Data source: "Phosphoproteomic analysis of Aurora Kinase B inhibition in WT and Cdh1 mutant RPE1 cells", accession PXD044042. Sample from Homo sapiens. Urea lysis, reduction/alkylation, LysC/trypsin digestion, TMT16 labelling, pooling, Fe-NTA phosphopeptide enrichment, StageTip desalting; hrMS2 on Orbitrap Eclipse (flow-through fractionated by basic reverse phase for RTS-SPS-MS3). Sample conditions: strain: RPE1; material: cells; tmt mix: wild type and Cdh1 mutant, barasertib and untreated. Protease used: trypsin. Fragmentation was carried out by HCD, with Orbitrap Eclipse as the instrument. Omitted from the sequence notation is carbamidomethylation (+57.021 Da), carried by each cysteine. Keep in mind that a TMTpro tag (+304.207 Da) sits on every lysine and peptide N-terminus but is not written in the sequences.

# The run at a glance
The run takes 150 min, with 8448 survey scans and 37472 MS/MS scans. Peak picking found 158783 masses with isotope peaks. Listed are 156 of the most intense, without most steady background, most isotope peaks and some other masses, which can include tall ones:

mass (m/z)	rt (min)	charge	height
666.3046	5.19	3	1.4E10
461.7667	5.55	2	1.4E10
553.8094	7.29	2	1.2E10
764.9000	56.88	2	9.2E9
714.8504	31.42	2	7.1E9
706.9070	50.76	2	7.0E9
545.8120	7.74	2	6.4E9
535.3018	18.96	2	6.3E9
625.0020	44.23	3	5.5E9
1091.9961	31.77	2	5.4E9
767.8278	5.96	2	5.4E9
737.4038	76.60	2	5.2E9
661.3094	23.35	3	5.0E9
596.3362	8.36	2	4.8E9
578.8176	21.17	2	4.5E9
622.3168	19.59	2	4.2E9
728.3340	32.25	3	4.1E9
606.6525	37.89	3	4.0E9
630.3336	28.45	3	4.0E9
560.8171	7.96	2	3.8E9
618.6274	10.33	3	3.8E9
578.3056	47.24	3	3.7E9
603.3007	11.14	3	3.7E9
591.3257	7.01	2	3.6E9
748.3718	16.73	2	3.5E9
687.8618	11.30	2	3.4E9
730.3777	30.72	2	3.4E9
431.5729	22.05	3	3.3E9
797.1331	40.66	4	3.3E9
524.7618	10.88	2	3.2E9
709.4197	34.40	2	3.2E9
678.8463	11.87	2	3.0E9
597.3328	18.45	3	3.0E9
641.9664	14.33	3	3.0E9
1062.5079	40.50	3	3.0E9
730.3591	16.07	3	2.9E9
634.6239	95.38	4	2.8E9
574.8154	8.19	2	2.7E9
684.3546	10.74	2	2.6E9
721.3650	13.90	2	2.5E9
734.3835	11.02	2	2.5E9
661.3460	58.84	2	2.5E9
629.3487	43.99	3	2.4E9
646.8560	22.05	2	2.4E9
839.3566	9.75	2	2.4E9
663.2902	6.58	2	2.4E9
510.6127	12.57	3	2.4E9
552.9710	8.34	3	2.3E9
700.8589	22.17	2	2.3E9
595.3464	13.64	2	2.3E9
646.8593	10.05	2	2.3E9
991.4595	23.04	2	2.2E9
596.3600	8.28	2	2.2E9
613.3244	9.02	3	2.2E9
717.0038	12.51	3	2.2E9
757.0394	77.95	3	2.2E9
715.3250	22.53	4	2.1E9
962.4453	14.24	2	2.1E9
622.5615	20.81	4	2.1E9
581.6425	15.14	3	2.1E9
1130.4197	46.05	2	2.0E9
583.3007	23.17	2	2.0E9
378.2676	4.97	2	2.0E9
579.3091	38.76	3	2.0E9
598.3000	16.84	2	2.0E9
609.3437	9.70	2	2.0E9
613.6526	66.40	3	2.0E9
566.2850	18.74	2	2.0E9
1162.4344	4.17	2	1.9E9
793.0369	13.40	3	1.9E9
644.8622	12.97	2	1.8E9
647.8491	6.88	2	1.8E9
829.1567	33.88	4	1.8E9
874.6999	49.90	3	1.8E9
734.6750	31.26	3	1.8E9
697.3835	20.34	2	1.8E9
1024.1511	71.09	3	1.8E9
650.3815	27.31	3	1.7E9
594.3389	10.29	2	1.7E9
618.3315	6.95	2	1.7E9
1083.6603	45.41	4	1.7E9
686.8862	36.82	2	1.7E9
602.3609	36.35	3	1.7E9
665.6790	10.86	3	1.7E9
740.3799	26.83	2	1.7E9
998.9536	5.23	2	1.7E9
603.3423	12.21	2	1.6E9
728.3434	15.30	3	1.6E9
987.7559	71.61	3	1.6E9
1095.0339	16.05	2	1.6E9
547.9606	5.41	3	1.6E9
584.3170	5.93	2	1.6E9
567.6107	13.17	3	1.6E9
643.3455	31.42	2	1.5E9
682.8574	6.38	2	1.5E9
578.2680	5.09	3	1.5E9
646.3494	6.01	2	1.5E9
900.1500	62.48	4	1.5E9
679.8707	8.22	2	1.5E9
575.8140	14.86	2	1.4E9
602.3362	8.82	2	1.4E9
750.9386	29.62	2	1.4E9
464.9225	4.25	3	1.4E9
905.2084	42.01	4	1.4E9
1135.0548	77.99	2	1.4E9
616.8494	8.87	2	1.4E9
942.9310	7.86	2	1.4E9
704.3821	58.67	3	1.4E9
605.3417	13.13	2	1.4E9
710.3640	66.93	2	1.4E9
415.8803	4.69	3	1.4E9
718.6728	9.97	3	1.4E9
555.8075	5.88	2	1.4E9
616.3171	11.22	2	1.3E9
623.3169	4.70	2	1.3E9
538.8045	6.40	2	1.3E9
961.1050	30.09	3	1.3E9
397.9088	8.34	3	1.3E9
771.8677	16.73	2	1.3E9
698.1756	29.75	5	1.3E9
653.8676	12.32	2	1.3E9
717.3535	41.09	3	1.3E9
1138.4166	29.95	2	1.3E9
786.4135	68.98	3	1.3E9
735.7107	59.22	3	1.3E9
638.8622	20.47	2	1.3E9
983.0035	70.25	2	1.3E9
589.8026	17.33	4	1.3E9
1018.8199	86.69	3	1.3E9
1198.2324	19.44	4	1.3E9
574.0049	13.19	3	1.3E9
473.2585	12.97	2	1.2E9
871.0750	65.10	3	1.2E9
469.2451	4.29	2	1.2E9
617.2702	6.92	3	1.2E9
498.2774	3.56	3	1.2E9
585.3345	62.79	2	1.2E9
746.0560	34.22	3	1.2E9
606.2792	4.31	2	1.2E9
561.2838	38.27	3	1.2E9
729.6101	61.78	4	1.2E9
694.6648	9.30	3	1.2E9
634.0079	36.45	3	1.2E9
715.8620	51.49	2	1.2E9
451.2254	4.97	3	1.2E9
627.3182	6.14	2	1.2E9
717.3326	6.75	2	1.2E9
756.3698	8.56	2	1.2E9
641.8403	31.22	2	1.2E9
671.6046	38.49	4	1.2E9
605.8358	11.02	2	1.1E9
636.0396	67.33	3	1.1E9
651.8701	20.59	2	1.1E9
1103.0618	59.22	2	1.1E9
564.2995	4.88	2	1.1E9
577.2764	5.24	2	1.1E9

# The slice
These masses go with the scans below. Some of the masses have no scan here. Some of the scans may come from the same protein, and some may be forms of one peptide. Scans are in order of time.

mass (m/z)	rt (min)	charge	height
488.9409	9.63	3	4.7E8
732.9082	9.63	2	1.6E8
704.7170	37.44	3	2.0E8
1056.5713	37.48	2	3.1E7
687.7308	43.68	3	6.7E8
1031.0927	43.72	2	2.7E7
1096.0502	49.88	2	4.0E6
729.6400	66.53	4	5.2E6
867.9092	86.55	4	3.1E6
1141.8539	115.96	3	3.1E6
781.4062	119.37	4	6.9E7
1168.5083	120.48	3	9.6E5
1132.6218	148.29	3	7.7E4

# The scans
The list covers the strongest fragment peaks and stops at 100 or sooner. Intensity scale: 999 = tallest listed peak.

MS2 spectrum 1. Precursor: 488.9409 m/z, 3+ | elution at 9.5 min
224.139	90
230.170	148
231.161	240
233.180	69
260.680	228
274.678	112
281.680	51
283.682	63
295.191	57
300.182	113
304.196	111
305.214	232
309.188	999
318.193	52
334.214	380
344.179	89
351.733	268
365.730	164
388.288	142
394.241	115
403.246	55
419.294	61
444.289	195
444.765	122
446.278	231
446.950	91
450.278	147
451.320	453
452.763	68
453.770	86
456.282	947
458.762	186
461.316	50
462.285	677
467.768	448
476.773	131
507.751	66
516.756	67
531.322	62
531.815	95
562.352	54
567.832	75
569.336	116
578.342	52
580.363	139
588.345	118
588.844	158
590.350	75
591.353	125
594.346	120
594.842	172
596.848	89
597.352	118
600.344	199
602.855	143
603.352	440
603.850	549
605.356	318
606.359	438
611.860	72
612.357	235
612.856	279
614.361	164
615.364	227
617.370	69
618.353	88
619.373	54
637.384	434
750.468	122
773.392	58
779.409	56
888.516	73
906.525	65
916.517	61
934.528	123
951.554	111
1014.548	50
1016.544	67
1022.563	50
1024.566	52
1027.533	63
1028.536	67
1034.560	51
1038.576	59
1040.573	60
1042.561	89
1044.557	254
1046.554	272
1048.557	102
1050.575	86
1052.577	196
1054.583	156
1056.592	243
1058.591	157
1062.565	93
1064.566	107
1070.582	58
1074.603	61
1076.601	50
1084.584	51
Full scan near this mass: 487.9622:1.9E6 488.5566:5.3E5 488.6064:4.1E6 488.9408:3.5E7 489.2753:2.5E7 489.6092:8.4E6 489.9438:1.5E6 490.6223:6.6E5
Candidate: RSS(+79.97)LGEK
Confidence in the match: 98%
Peak labels:
b1++ 231.161
b2++ 274.678
y2-H2O++ 281.680
intact tag 305.214
b3-H3PO4++ 309.188
b4-H3PO4++ 365.730
b5-H3PO4++ 394.241
y1+ 451.320
parent-H3PO4+++ 456.282
b6-H3PO4++ 458.762
b1+ 461.316
b6++ 507.751
b2-NH3+ 531.322
y2-H2O+ 562.352
y2+ 580.363
b3-H3PO4+ 617.370
y3-H2O+ 619.373
y3+ 637.384
y4+ 750.468
y6-H3PO4+ 906.525
b6-H3PO4+ 916.517

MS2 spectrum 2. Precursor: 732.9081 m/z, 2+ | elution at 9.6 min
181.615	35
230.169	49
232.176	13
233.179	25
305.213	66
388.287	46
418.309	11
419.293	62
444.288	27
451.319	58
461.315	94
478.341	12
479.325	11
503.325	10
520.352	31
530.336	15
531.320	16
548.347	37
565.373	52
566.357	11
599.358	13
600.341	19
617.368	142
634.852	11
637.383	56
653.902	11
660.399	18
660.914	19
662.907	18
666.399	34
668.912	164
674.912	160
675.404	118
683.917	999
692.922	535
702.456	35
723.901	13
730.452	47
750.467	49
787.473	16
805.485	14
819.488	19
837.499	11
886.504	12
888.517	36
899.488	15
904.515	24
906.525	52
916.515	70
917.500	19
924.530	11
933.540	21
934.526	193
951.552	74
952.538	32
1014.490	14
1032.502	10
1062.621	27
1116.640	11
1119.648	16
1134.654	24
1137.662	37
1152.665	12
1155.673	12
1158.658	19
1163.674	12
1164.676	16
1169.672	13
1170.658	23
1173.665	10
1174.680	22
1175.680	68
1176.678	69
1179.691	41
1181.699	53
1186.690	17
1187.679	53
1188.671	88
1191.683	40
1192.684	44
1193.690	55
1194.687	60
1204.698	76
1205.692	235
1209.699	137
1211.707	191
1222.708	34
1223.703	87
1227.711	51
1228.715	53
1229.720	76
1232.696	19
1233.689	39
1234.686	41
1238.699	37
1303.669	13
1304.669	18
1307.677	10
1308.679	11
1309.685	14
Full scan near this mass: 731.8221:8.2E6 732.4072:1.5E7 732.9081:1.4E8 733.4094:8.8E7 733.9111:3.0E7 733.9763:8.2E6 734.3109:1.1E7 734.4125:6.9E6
The same neutral mass as scan 1, at another charge and at about the same time. The peaks in common include that scan's b1+, y1+, y3+ and y4+.
Candidate: RSS(+79.97)LGEK
Confidence in the match: 95%
Peak labels:
intact tag 305.213
y1+ 451.319
b1+ 461.315
a2+ 520.352
b2-H2O+ 530.336
b2-NH3+ 531.320
b2+ 548.347
b3-H3PO4+ 617.368
y3+ 637.383
parent-H3PO4++ 683.917
parent-H2O++ 723.901
b4-H3PO4+ 730.452
y4+ 750.467
b5-H3PO4+ 787.473
y5-H3PO4+ 819.488
y6-H3PO4+ 906.525
b6-H3PO4+ 916.515
b6+ 1014.490

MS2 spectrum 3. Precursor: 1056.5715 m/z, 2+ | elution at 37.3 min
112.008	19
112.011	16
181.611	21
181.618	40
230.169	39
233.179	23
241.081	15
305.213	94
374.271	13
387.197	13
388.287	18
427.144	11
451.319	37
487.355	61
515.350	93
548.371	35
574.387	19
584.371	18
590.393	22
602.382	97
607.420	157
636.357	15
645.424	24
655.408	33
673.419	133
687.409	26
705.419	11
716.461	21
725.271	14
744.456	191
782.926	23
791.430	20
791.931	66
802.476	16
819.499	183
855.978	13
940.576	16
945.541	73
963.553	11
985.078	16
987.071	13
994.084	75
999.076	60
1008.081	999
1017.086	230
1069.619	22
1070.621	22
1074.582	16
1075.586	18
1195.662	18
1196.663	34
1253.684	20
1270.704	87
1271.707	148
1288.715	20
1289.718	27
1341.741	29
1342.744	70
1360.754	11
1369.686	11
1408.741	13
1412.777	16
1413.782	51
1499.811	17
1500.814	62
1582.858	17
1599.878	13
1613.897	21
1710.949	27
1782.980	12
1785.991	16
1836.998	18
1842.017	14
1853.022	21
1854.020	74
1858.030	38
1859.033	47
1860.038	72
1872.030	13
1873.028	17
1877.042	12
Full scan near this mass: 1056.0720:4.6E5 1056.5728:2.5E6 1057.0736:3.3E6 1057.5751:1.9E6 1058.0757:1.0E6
Candidate: PLSAAPVEGS(+79.97)PDRK
Confidence in the match: 99%
Peak labels:
intact tag 305.213
a1+ 374.271
y1+ 451.319
a2+ 487.355
b2+ 515.350
a3+ 574.387
b3-H2O+ 584.371
y2-NH3+ 590.393
b3+ 602.382
y2+ 607.420
a4+ 645.424
b4-H2O+ 655.408
b4+ 673.419
y3-NH3+ 705.419
a5+ 716.461
b5+ 744.456
y4-NH3+ 802.476
y4+ 819.499
b7+ 940.576
y6-H3PO4+ 945.541
b8+ 1069.619
b8+ iso1 1070.621
y7-H3PO4+ 1074.582
y7-H3PO4+ iso1 1075.586
b10-H3PO4+ 1195.662
y9-H3PO4+ 1270.704
y10-H3PO4+ 1341.741
y11-H3PO4+ 1412.777
y12-H3PO4+ 1499.811

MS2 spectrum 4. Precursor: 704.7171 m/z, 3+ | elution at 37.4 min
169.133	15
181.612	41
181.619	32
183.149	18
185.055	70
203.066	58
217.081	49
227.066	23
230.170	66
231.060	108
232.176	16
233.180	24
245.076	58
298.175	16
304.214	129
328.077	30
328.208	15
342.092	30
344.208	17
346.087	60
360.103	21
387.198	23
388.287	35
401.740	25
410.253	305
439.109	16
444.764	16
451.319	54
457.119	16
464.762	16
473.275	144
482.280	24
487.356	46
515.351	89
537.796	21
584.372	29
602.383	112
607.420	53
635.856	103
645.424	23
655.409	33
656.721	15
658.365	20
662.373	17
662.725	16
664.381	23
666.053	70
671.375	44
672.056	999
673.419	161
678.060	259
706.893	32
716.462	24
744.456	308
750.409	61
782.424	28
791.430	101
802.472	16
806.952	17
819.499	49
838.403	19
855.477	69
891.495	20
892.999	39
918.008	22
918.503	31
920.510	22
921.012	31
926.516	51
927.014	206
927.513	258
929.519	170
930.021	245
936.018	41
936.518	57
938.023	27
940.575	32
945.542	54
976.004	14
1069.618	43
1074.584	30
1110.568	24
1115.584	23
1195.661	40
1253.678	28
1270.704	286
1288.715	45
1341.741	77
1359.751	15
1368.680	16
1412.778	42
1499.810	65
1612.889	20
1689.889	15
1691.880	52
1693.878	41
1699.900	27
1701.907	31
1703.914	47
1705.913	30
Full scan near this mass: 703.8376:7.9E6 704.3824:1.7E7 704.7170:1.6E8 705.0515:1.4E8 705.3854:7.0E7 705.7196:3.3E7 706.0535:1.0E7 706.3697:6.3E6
Same neutral mass as scan 3, at another charge and at about the same time. Recurring here: that scan's b3+, b4+, b5+, b7+, b8+, y1+, y2+ and y4+.
Candidate: PLSAAPVEGS(+79.97)PDRK
Confidence in the match: 99%
Peak labels:
y2++ 304.214
y4-NH3++ 401.740
y4++ 410.253
y5-H3PO4++ 444.764
y1+ 451.319
y6-H3PO4++ 473.275
a2+ 487.356
b2+ 515.351
y7-H3PO4++ 537.796
b3-H2O+ 584.372
b3+ 602.383
y2+ 607.420
y9-H3PO4++ 635.856
a4+ 645.424
b4-H2O+ 655.409
y10-H3PO4++ 671.375
parent-H3PO4+++ 672.056
b4+ 673.419
y11-H3PO4++ 706.893
a5+ 716.462
b5+ 744.456
y12-H3PO4++ 750.409
b13-H3PO4++ 782.424
y4-NH3+ 802.472
y13-H3PO4++ 806.952
y4+ 819.499
b7+ 940.575
y6-H3PO4+ 945.542
b8+ 1069.618
y7-H3PO4+ 1074.584
b10-H3PO4+ 1195.661
y9-H3PO4+ 1270.704
y10-H3PO4+ 1341.741
y9+ 1368.680
y11-H3PO4+ 1412.778
y12-H3PO4+ 1499.810
y13-H3PO4+ 1612.889

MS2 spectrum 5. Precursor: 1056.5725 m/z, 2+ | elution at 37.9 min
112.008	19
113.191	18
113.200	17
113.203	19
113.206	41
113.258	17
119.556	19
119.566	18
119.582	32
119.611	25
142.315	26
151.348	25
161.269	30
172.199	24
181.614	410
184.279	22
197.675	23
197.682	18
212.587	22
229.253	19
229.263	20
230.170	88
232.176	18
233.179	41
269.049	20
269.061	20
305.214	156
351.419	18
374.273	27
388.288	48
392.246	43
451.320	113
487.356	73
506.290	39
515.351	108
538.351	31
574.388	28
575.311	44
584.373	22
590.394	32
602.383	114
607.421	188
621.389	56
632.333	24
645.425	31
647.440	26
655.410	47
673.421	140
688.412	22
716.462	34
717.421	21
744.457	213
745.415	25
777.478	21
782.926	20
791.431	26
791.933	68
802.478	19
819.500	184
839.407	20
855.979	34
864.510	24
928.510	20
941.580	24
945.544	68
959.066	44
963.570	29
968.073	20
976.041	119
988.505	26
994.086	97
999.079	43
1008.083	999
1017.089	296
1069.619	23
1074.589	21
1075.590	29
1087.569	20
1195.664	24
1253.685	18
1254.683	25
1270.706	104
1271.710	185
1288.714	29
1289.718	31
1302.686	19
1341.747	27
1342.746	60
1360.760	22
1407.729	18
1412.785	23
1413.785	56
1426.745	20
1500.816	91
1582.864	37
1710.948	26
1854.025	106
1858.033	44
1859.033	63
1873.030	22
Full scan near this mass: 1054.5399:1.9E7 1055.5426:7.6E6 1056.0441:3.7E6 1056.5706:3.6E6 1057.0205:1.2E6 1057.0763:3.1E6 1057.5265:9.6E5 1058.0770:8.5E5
The same neutral mass as scan 4, at another charge and at about the same time. Shared peaks include that scan's b2+, b3+, b4+, b5+, b8+, y1+, y2+ and y4+.
Candidate: PLSAAPVEGS(+79.97)PDRK
Confidence in the match: 99%
Peak labels:
intact tag 305.214
a1+ 374.273
y1+ 451.320
a2+ 487.356
b2+ 515.351
a3+ 574.388
b3-H2O+ 584.373
y2-NH3+ 590.394
b3+ 602.383
y2+ 607.421
a4+ 645.425
b4-H2O+ 655.410
b4+ 673.421
a5+ 716.462
b5+ 744.457
y4-NH3+ 802.478
y4+ 819.500
y6-H3PO4+ 945.544
b8+ 1069.619
y7-H3PO4+ 1074.589
b10-H3PO4+ 1195.664
y9-H3PO4+ 1270.706
y10-H3PO4+ 1341.747
y11-H3PO4+ 1412.785

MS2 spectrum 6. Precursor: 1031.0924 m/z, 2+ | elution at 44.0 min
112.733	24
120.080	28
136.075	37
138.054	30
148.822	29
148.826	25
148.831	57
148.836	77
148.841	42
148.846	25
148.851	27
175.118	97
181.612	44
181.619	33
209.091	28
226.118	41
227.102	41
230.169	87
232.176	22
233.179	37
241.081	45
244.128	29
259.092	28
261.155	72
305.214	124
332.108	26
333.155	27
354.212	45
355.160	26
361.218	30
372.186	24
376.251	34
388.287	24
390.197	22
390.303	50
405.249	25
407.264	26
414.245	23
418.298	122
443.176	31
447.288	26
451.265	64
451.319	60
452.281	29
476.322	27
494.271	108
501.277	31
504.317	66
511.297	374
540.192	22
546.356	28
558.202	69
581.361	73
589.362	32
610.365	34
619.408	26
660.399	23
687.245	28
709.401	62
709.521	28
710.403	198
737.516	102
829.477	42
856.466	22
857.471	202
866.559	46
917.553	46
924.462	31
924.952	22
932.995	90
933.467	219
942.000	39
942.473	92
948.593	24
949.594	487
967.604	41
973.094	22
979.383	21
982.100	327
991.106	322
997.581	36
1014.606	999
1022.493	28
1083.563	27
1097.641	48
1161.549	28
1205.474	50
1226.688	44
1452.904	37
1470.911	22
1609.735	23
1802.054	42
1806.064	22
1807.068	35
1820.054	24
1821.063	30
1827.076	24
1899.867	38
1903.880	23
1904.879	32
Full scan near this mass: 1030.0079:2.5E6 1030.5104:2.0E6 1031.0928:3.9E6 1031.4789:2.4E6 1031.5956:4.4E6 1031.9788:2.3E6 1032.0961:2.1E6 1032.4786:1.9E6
Candidate: KET(+79.97)PPPLVPPAAR
Confidence in the match: 99%
Peak labels:
y1+ 175.118
intact tag 305.214
int PPPL 405.249
int PPLV 407.264
y4+ 414.245
y5-NH3+ 494.271
int PPPLV 504.317
y5+ 511.297
y6+ 610.365
a1+ 709.521
b1+ 737.516
b2+ 866.559
y9+ 917.553
b3-H3PO4+ 949.594
parent-H3PO4++ 982.100
y10-NH3+ 997.581
y10+ 1014.606
y11-H3PO4+ 1097.641
y12-H3PO4+ 1226.688
b8-H3PO4+ 1452.904

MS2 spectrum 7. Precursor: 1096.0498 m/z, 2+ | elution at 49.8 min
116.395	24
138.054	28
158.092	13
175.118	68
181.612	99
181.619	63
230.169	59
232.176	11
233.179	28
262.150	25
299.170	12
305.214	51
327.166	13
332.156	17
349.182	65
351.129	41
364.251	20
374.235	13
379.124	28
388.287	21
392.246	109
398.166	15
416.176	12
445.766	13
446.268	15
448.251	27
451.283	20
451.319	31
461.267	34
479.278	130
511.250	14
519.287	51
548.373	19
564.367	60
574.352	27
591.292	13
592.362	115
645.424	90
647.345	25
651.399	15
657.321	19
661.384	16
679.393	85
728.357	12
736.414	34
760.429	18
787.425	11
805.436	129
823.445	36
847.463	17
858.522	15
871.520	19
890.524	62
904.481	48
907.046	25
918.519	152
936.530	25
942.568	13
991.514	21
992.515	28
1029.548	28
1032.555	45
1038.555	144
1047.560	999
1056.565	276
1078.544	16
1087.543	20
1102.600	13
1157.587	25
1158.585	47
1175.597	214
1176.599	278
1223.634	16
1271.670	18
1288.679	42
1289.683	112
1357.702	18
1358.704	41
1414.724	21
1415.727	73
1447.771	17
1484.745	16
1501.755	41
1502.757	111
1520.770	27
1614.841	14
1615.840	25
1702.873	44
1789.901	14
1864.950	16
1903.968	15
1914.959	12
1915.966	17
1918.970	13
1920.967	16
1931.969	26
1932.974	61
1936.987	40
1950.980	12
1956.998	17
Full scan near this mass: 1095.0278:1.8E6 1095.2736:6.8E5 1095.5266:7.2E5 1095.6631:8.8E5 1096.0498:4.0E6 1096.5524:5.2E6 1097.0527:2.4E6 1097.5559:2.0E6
Candidate: SSISGS(+79.97)LPSSGSLQAVSSR
Confidence in the match: 99%
Peak labels:
y1-NH3+ 158.092
y1+ 175.118
y2+ 262.150
int QAV 299.170
intact tag 305.214
y3-NH3+ 332.156
y3+ 349.182
a1+ 364.251
b1+ 392.246
int PSSGS 416.176
y4+ 448.251
a2+ 451.283
b2-H2O+ 461.267
b2+ 479.278
y5+ 519.287
a3+ 564.367
b3-H2O+ 574.352
b3+ 592.362
y6+ 647.345
a4+ 651.399
b4-H2O+ 661.384
b4+ 679.393
b5+ 736.414
y7+ 760.429
b6-H3PO4+ 805.436
y8+ 847.463
y9+ 904.481
b7-H3PO4+ 918.519
y10+ 991.514
y11+ 1078.544
parent-NH3++ 1087.543
b9-H3PO4+ 1102.600
y12-H2O+ 1157.587
y12+ 1175.597
y12+ iso1 1176.599
y13+ 1288.679
y14-H3PO4+ 1357.702
y15-H3PO4+ 1414.724
y16-H3PO4+ 1501.755
y17-H3PO4+ 1614.841
y17-H3PO4+ iso1 1615.840

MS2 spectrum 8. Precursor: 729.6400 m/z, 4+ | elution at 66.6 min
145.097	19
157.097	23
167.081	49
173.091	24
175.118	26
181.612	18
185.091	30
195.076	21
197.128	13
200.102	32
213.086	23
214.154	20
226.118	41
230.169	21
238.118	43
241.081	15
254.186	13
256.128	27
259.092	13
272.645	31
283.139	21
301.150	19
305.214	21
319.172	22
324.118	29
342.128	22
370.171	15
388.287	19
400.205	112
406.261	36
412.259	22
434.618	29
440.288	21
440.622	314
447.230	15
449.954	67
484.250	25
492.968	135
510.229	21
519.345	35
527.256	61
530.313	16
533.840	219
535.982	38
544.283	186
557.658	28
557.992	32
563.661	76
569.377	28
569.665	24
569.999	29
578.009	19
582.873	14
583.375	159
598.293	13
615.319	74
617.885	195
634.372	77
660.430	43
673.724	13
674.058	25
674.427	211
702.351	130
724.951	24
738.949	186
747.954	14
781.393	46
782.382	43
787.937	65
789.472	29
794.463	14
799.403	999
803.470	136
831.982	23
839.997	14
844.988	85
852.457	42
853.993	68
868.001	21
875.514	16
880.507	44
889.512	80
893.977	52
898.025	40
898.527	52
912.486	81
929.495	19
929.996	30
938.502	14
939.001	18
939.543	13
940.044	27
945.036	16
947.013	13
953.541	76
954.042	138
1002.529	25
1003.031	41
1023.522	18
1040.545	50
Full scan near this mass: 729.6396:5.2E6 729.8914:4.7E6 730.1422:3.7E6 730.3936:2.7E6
Candidate: TLDKVS(+79.97)LEETAQLPSAPQGSR
Confidence in the match: 99%
Peak labels:
int TA-CO 145.097
int PS-CO 157.097
int PS-H2O 167.081
int TA 173.091
y1+ 175.118
int PS 185.091
int AQ 200.102
int PQ 226.118
int PSA-H2O 238.118
int EE-H2O 241.081
int PSA 256.128
int EE 259.092
y5++ 272.645
int PQG 283.139
int TAQ 301.150
intact tag 305.214
y3+ 319.172
int PQGS 370.171
y8++ 400.205
b1+ 406.261
y4+ 447.230
b2+ 519.345
y5-NH3+ 527.256
b4++ 533.840
y5+ 544.283
b5++ 583.375
y6-NH3+ 598.293
y6+ 615.319
b6-H3PO4++ 617.885
b3+ 634.372
b7-H3PO4++ 674.427
y7+ 702.351
b8-H3PO4++ 738.949
y8-H2O+ 781.393
y8-NH3+ 782.382
b8++ 787.937
y8+ 799.403
b9-H3PO4++ 803.470
b9++ 852.457
b10-H3PO4++ 853.993
b11-H3PO4++ 889.512
b10-H2O++ 893.977
y9+ 912.486
b11-H2O++ 929.495
b11-H2O++ iso1 929.996
b11++ 938.502
b11++ iso1 939.001
b12-H3PO4++ 953.541
b12-H3PO4++ iso1 954.042
b12++ 1002.529
b12++ iso1 1003.031
y10-NH3+ 1023.522
y10+ 1040.545

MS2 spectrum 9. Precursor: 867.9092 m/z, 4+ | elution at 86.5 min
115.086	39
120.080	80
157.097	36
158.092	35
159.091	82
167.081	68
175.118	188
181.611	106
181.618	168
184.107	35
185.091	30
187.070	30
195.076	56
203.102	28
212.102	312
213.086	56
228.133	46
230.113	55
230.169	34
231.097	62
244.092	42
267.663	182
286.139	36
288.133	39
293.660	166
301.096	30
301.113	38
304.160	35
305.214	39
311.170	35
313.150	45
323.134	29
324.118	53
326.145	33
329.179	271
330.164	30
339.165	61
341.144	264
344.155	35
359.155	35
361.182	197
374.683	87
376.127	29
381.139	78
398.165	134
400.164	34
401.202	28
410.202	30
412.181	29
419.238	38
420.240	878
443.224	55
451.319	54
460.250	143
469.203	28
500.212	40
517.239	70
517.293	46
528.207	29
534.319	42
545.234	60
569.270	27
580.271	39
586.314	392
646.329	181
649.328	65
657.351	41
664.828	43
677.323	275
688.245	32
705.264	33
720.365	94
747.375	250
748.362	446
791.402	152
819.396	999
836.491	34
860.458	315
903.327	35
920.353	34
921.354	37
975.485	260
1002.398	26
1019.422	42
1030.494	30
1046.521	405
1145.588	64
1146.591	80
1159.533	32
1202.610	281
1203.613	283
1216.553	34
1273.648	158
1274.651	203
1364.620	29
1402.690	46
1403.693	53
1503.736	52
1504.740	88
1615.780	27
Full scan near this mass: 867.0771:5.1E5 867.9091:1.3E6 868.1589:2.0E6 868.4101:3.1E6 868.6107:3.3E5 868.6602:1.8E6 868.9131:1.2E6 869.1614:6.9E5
Candidate: DPCAAPNEGFCSAGVQTEAGVADLTWVGER
Confidence in the match: 99%
Peak labels:
Imm-F 120.080
int GV 157.097
y1-NH3+ 158.092
Imm-W 159.091
y1+ 175.118
int PN-CO 184.107
int EG 187.070
int TE-CO 203.102
int PN 212.102
int TE-H2O 213.086
int VQ 228.133
int QT 230.113
int TE 231.097
int NE 244.092
int VAD 286.139
int TW 288.133
int NEG 301.113
y2+ 304.160
intact tag 305.214
int VQT-H2O 311.170
int PNE-H2O 323.134
int VQT 329.179
int DLT 330.164
int PNE 341.144
y3-NH3+ 344.155
int QTE 359.155
y3+ 361.182
int CSAG 376.127
int PNEG 398.165
int PCAA 400.164
int ADLT 401.202
int APNE 412.181
b1+ 420.240
y4-NH3+ 443.224
y4+ 460.250
b2+ 517.293
int PNEGF 545.234
y5+ 646.329
a3+ 649.328
b3+ 677.323
int PNEGFC 705.264
a4+ 720.365
y6+ 747.375
b4+ 748.362
a5+ 791.402
b5+ 819.396
y7+ 860.458
y8+ 975.485
b7+ 1030.494
y9+ 1046.521
y10+ 1145.588
y10+ iso1 1146.591
b8+ 1159.533
y11+ 1202.610
y11+ iso1 1203.613
b9+ 1216.553
y12+ 1273.648
y12+ iso1 1274.651
y13+ 1402.690
y13+ iso1 1403.693
y14+ 1503.736
y14+ iso1 1504.740

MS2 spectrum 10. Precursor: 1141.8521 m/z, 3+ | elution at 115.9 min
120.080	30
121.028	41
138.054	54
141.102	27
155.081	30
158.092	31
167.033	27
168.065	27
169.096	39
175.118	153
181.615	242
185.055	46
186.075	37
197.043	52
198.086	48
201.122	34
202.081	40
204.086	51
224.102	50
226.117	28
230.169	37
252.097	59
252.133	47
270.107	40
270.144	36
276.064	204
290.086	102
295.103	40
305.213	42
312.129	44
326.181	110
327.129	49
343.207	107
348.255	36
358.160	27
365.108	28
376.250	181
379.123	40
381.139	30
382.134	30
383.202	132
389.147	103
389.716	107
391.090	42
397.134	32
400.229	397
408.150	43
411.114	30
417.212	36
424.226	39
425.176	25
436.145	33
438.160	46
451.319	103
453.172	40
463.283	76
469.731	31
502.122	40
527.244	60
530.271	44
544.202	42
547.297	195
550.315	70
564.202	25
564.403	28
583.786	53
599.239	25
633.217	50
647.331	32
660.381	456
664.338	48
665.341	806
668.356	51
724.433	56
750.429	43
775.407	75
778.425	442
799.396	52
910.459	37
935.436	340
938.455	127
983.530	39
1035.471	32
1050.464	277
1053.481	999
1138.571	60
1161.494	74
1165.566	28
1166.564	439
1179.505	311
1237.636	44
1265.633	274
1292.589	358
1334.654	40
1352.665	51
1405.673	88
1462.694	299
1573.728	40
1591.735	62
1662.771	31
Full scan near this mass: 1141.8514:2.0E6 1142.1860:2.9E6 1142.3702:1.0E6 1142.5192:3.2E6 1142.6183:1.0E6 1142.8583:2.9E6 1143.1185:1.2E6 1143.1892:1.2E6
Candidate: ASSDLCDLVSNQS(+79.97)AEGLLEDCDLFGPAR
Confidence in the match: 90%
Could also be: ASSDLCDLVS(+79.97)NQSAEGLLEDCDLFGPAR (confidence 10%)
Peak labels under the best match:
Imm-F 120.080
int PA-CO 141.102
int GP 155.081
y1-NH3+ 158.092
int PA 169.096
y1+ 175.118
int SN 202.081
int GPA 226.117
int CD 276.064
intact tag 305.213
y3-NH3+ 326.181
y3+ 343.207
a1+ 348.255
int LED 358.160
b1+ 376.250
y4-NH3+ 383.202
int DLC 389.147
int DCD 391.090
y4+ 400.229
b2+ 463.283
y5-NH3+ 530.271
y5+ 547.297
b3+ 550.315
b4-H2O+ 647.331
y6+ 660.381
b4+ 665.341
a5+ 750.429
y7+ 775.407
b5+ 778.425
a6+ 910.459
y8+ 935.436
b6+ 938.455
b7-H2O+ 1035.471
y9+ 1050.464
b7+ 1053.481
a8+ 1138.571
y10-H2O+ 1161.494
b8+ 1166.564
y10+ 1179.505
a9+ 1237.636
b9+ 1265.633
y11+ 1292.589
b10-H2O+ 1334.654
b10+ 1352.665
y12+ 1405.673
y13+ 1462.694
y14-H2O+ 1573.728
y14+ 1591.735
y15+ 1662.771

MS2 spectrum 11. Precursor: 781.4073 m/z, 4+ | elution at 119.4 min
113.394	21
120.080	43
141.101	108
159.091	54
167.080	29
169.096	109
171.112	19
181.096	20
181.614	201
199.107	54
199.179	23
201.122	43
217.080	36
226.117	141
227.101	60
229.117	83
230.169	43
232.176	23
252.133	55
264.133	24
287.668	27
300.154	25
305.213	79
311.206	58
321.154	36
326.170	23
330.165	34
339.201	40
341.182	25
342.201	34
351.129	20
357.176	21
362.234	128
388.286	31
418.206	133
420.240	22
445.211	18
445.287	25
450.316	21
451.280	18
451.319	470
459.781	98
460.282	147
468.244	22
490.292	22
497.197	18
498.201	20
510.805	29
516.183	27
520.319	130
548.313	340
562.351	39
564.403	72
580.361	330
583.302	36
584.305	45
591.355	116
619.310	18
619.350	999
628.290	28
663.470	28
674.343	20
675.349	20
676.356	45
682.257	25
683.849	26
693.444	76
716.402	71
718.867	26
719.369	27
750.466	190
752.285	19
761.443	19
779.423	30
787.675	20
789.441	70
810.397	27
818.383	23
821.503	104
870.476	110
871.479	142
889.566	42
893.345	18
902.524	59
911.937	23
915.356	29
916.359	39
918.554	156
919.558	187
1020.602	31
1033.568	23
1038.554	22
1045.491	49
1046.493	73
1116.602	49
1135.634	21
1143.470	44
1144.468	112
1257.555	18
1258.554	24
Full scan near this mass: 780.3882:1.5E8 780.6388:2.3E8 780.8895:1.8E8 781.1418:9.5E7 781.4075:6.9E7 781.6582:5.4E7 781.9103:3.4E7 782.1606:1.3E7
Candidate: GWAPPGPSPSSGALDLLDT(+79.97)PAGLEK picked at isotope +1
Confidence in the match: 45%
Could also be: GWAPPGPS(+79.97)PSSGALDLLDTPAGLEK picked at isotope +1 (confidence 40%); GWAPPGPSPSS(+79.97)GALDLLDTPAGLEK picked at isotope +1 (confidence 5%); GWAPPGPSPS(+79.97)SGALDLLDTPAGLEK picked at isotope +1 (confidence 5%)
Peak labels under the best match:
int AP-CO 141.101
Imm-W 159.091
int AP 169.096
int GL 171.112
int LD-CO 201.122
int PAG 226.117
int LD 229.117
int PPG 252.133
int ALD 300.154
intact tag 305.213
int PAGL 339.201
int LDL 342.201
int GALD 357.176
b1+ 362.234
y1+ 451.319
y6++ 459.781
y6++ iso1 460.282
int PAGLE 468.244
a2+ 520.319
b2+ 548.313
y2-H2O+ 562.351
y2+ 580.361
a3+ 591.355
b3+ 619.350
y3+ 693.444
b4+ 716.402
y4+ 750.466
y5+ 821.503
b6+ 870.476
b6+ iso1 871.479
y6+ 918.554
y6+ iso1 919.558

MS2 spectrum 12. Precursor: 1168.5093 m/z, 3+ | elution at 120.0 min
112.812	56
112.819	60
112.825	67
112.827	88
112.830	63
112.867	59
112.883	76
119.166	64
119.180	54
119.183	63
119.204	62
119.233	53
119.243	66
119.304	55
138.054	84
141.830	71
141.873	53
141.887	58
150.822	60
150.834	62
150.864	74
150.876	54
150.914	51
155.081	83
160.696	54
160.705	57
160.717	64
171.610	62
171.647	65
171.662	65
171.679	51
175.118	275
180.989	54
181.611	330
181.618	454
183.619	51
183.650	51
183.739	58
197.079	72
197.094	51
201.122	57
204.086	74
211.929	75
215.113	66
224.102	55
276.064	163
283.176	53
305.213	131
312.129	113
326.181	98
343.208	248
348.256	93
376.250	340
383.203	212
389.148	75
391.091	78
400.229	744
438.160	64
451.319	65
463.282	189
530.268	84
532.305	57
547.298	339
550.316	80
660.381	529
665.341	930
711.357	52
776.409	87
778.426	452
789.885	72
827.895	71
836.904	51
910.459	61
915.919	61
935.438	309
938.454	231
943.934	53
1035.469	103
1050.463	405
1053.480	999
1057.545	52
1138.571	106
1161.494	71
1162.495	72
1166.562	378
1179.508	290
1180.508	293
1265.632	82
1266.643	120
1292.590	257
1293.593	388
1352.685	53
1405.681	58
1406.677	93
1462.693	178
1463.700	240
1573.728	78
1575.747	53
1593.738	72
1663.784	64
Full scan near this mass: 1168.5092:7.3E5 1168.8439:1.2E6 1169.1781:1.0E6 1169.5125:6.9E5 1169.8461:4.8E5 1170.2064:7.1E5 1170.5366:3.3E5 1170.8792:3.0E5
Compared with scan 10, this peptide measures about 79.97 Da heavier. The peaks in common include that scan's y5+, y6+, y8+, y9+, y10+, y11+, y12+ and y13+.
Candidate: ASSDLCDLVS(+79.97)NQS(+79.97)AEGLLEDCDLFGPAR
Confidence in the match: 99%
Peak labels:
int GP 155.081
y1+ 175.118
int CD 276.064
intact tag 305.213
y3-NH3+ 326.181
y3+ 343.208
a1+ 348.256
b1+ 376.250
y4-NH3+ 383.203
int DLC 389.148
int DCD 391.091
y4+ 400.229
b2+ 463.282
y5-NH3+ 530.268
b3-H2O+ 532.305
y5+ 547.298
b3+ 550.316
y6+ 660.381
b4+ 665.341
b5+ 778.426
a6+ 910.459
y8+ 935.438
b6+ 938.454
b7-H2O+ 1035.469
y9+ 1050.463
b7+ 1053.480
a8+ 1138.571
y10-H2O+ 1161.494
parent-H2O+++ 1162.495
b8+ 1166.562
y10+ 1179.508
y10+ iso1 1180.508
b9+ 1265.632
b9+ iso1 1266.643
y11+ 1292.590
y11+ iso1 1293.593
y12+ 1405.681
y12+ iso1 1406.677
y13+ 1462.693
y13+ iso1 1463.700
y14-H2O+ 1573.728

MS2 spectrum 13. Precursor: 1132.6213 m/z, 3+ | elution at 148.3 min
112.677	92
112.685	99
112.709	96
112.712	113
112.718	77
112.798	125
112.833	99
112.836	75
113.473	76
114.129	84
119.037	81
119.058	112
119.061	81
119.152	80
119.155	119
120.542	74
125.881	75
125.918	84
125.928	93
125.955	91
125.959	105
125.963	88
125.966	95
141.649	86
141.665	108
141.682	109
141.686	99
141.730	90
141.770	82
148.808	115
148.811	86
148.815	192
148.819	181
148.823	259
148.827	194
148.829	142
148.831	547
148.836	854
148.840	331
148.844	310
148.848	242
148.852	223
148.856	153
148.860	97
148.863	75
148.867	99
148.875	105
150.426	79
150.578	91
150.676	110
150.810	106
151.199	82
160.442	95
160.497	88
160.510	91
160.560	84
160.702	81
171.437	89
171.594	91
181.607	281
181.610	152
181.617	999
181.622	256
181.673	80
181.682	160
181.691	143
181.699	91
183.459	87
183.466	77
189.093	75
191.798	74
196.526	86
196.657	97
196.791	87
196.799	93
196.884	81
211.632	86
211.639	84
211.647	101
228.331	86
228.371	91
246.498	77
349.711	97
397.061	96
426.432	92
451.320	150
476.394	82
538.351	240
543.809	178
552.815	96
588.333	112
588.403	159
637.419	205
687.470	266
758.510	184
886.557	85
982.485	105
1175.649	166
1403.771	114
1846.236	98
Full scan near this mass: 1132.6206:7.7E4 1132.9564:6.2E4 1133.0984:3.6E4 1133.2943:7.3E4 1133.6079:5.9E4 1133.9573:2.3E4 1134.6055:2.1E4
Candidate: GILVASDSGAVELWELDENETLIVSK
Confidence in the match: 90%
Peak labels:
y1+ 451.320
y2+ 538.351
b3+ 588.403
y3+ 637.419
b4+ 687.470
b5+ 758.510
b10+ 1175.649
b12+ 1403.771

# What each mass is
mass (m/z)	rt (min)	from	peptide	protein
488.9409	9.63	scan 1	RSS(+79.97)LGEK	RAB11FIP5
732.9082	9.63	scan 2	RSS(+79.97)LGEK	RAB11FIP5
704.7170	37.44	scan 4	PLSAAPVEGS(+79.97)PDRK	RAB11FIP5
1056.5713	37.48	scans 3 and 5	PLSAAPVEGS(+79.97)PDRK	RAB11FIP5
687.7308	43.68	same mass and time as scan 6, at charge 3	KET(+79.97)PPPLVPPAAR	WDR77
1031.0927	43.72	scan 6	KET(+79.97)PPPLVPPAAR	WDR77
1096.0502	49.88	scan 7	SSISGS(+79.97)LPSSGSLQAVSSR	RAB11FIP5
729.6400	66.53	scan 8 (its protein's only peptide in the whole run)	TLDKVS(+79.97)LEETAQLPSAPQGSR	PYM1 (rests on one peptide)
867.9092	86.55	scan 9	DPCAAPNEGFCSAGVQTEAGVADLTWVGER	WDR77
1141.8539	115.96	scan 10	ASSDLCDLVSNQS(+79.97)AEGLLEDCDLFGPAR (site uncertain)	ZMYM3
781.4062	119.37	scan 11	GWAPPGPSPSSGALDLLDT(+79.97)PAGLEK picked at isotope +1 (site uncertain)	ZMYM3
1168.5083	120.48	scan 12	ASSDLCDLVS(+79.97)NQS(+79.97)AEGLLEDCDLFGPAR	ZMYM3
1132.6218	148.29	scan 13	GILVASDSGAVELWELDENETLIVSK	WDR77

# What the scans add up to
- Scans 1, 2, 3, 4, 5 and 7: 3 peptides of Rab11 family-interacting protein 5 (RAB11FIP5, Q9BXF6). These scans cover residues 356-374, 480-486 and 529-542 of its 653 residues.
- Scans 6, 9 and 13: 3 peptides of Methylosome protein WDR77 (WDR77, Q9BQA1). These scans cover residues 3-15 and 63-118 of its 342 residues.
- Scans 10, 11 and 12: 2 peptides of Zinc finger MYM-type protein 3 (ZMYM3, Q14202). These scans cover residues 44-68 and 948-975 of its 1370 residues.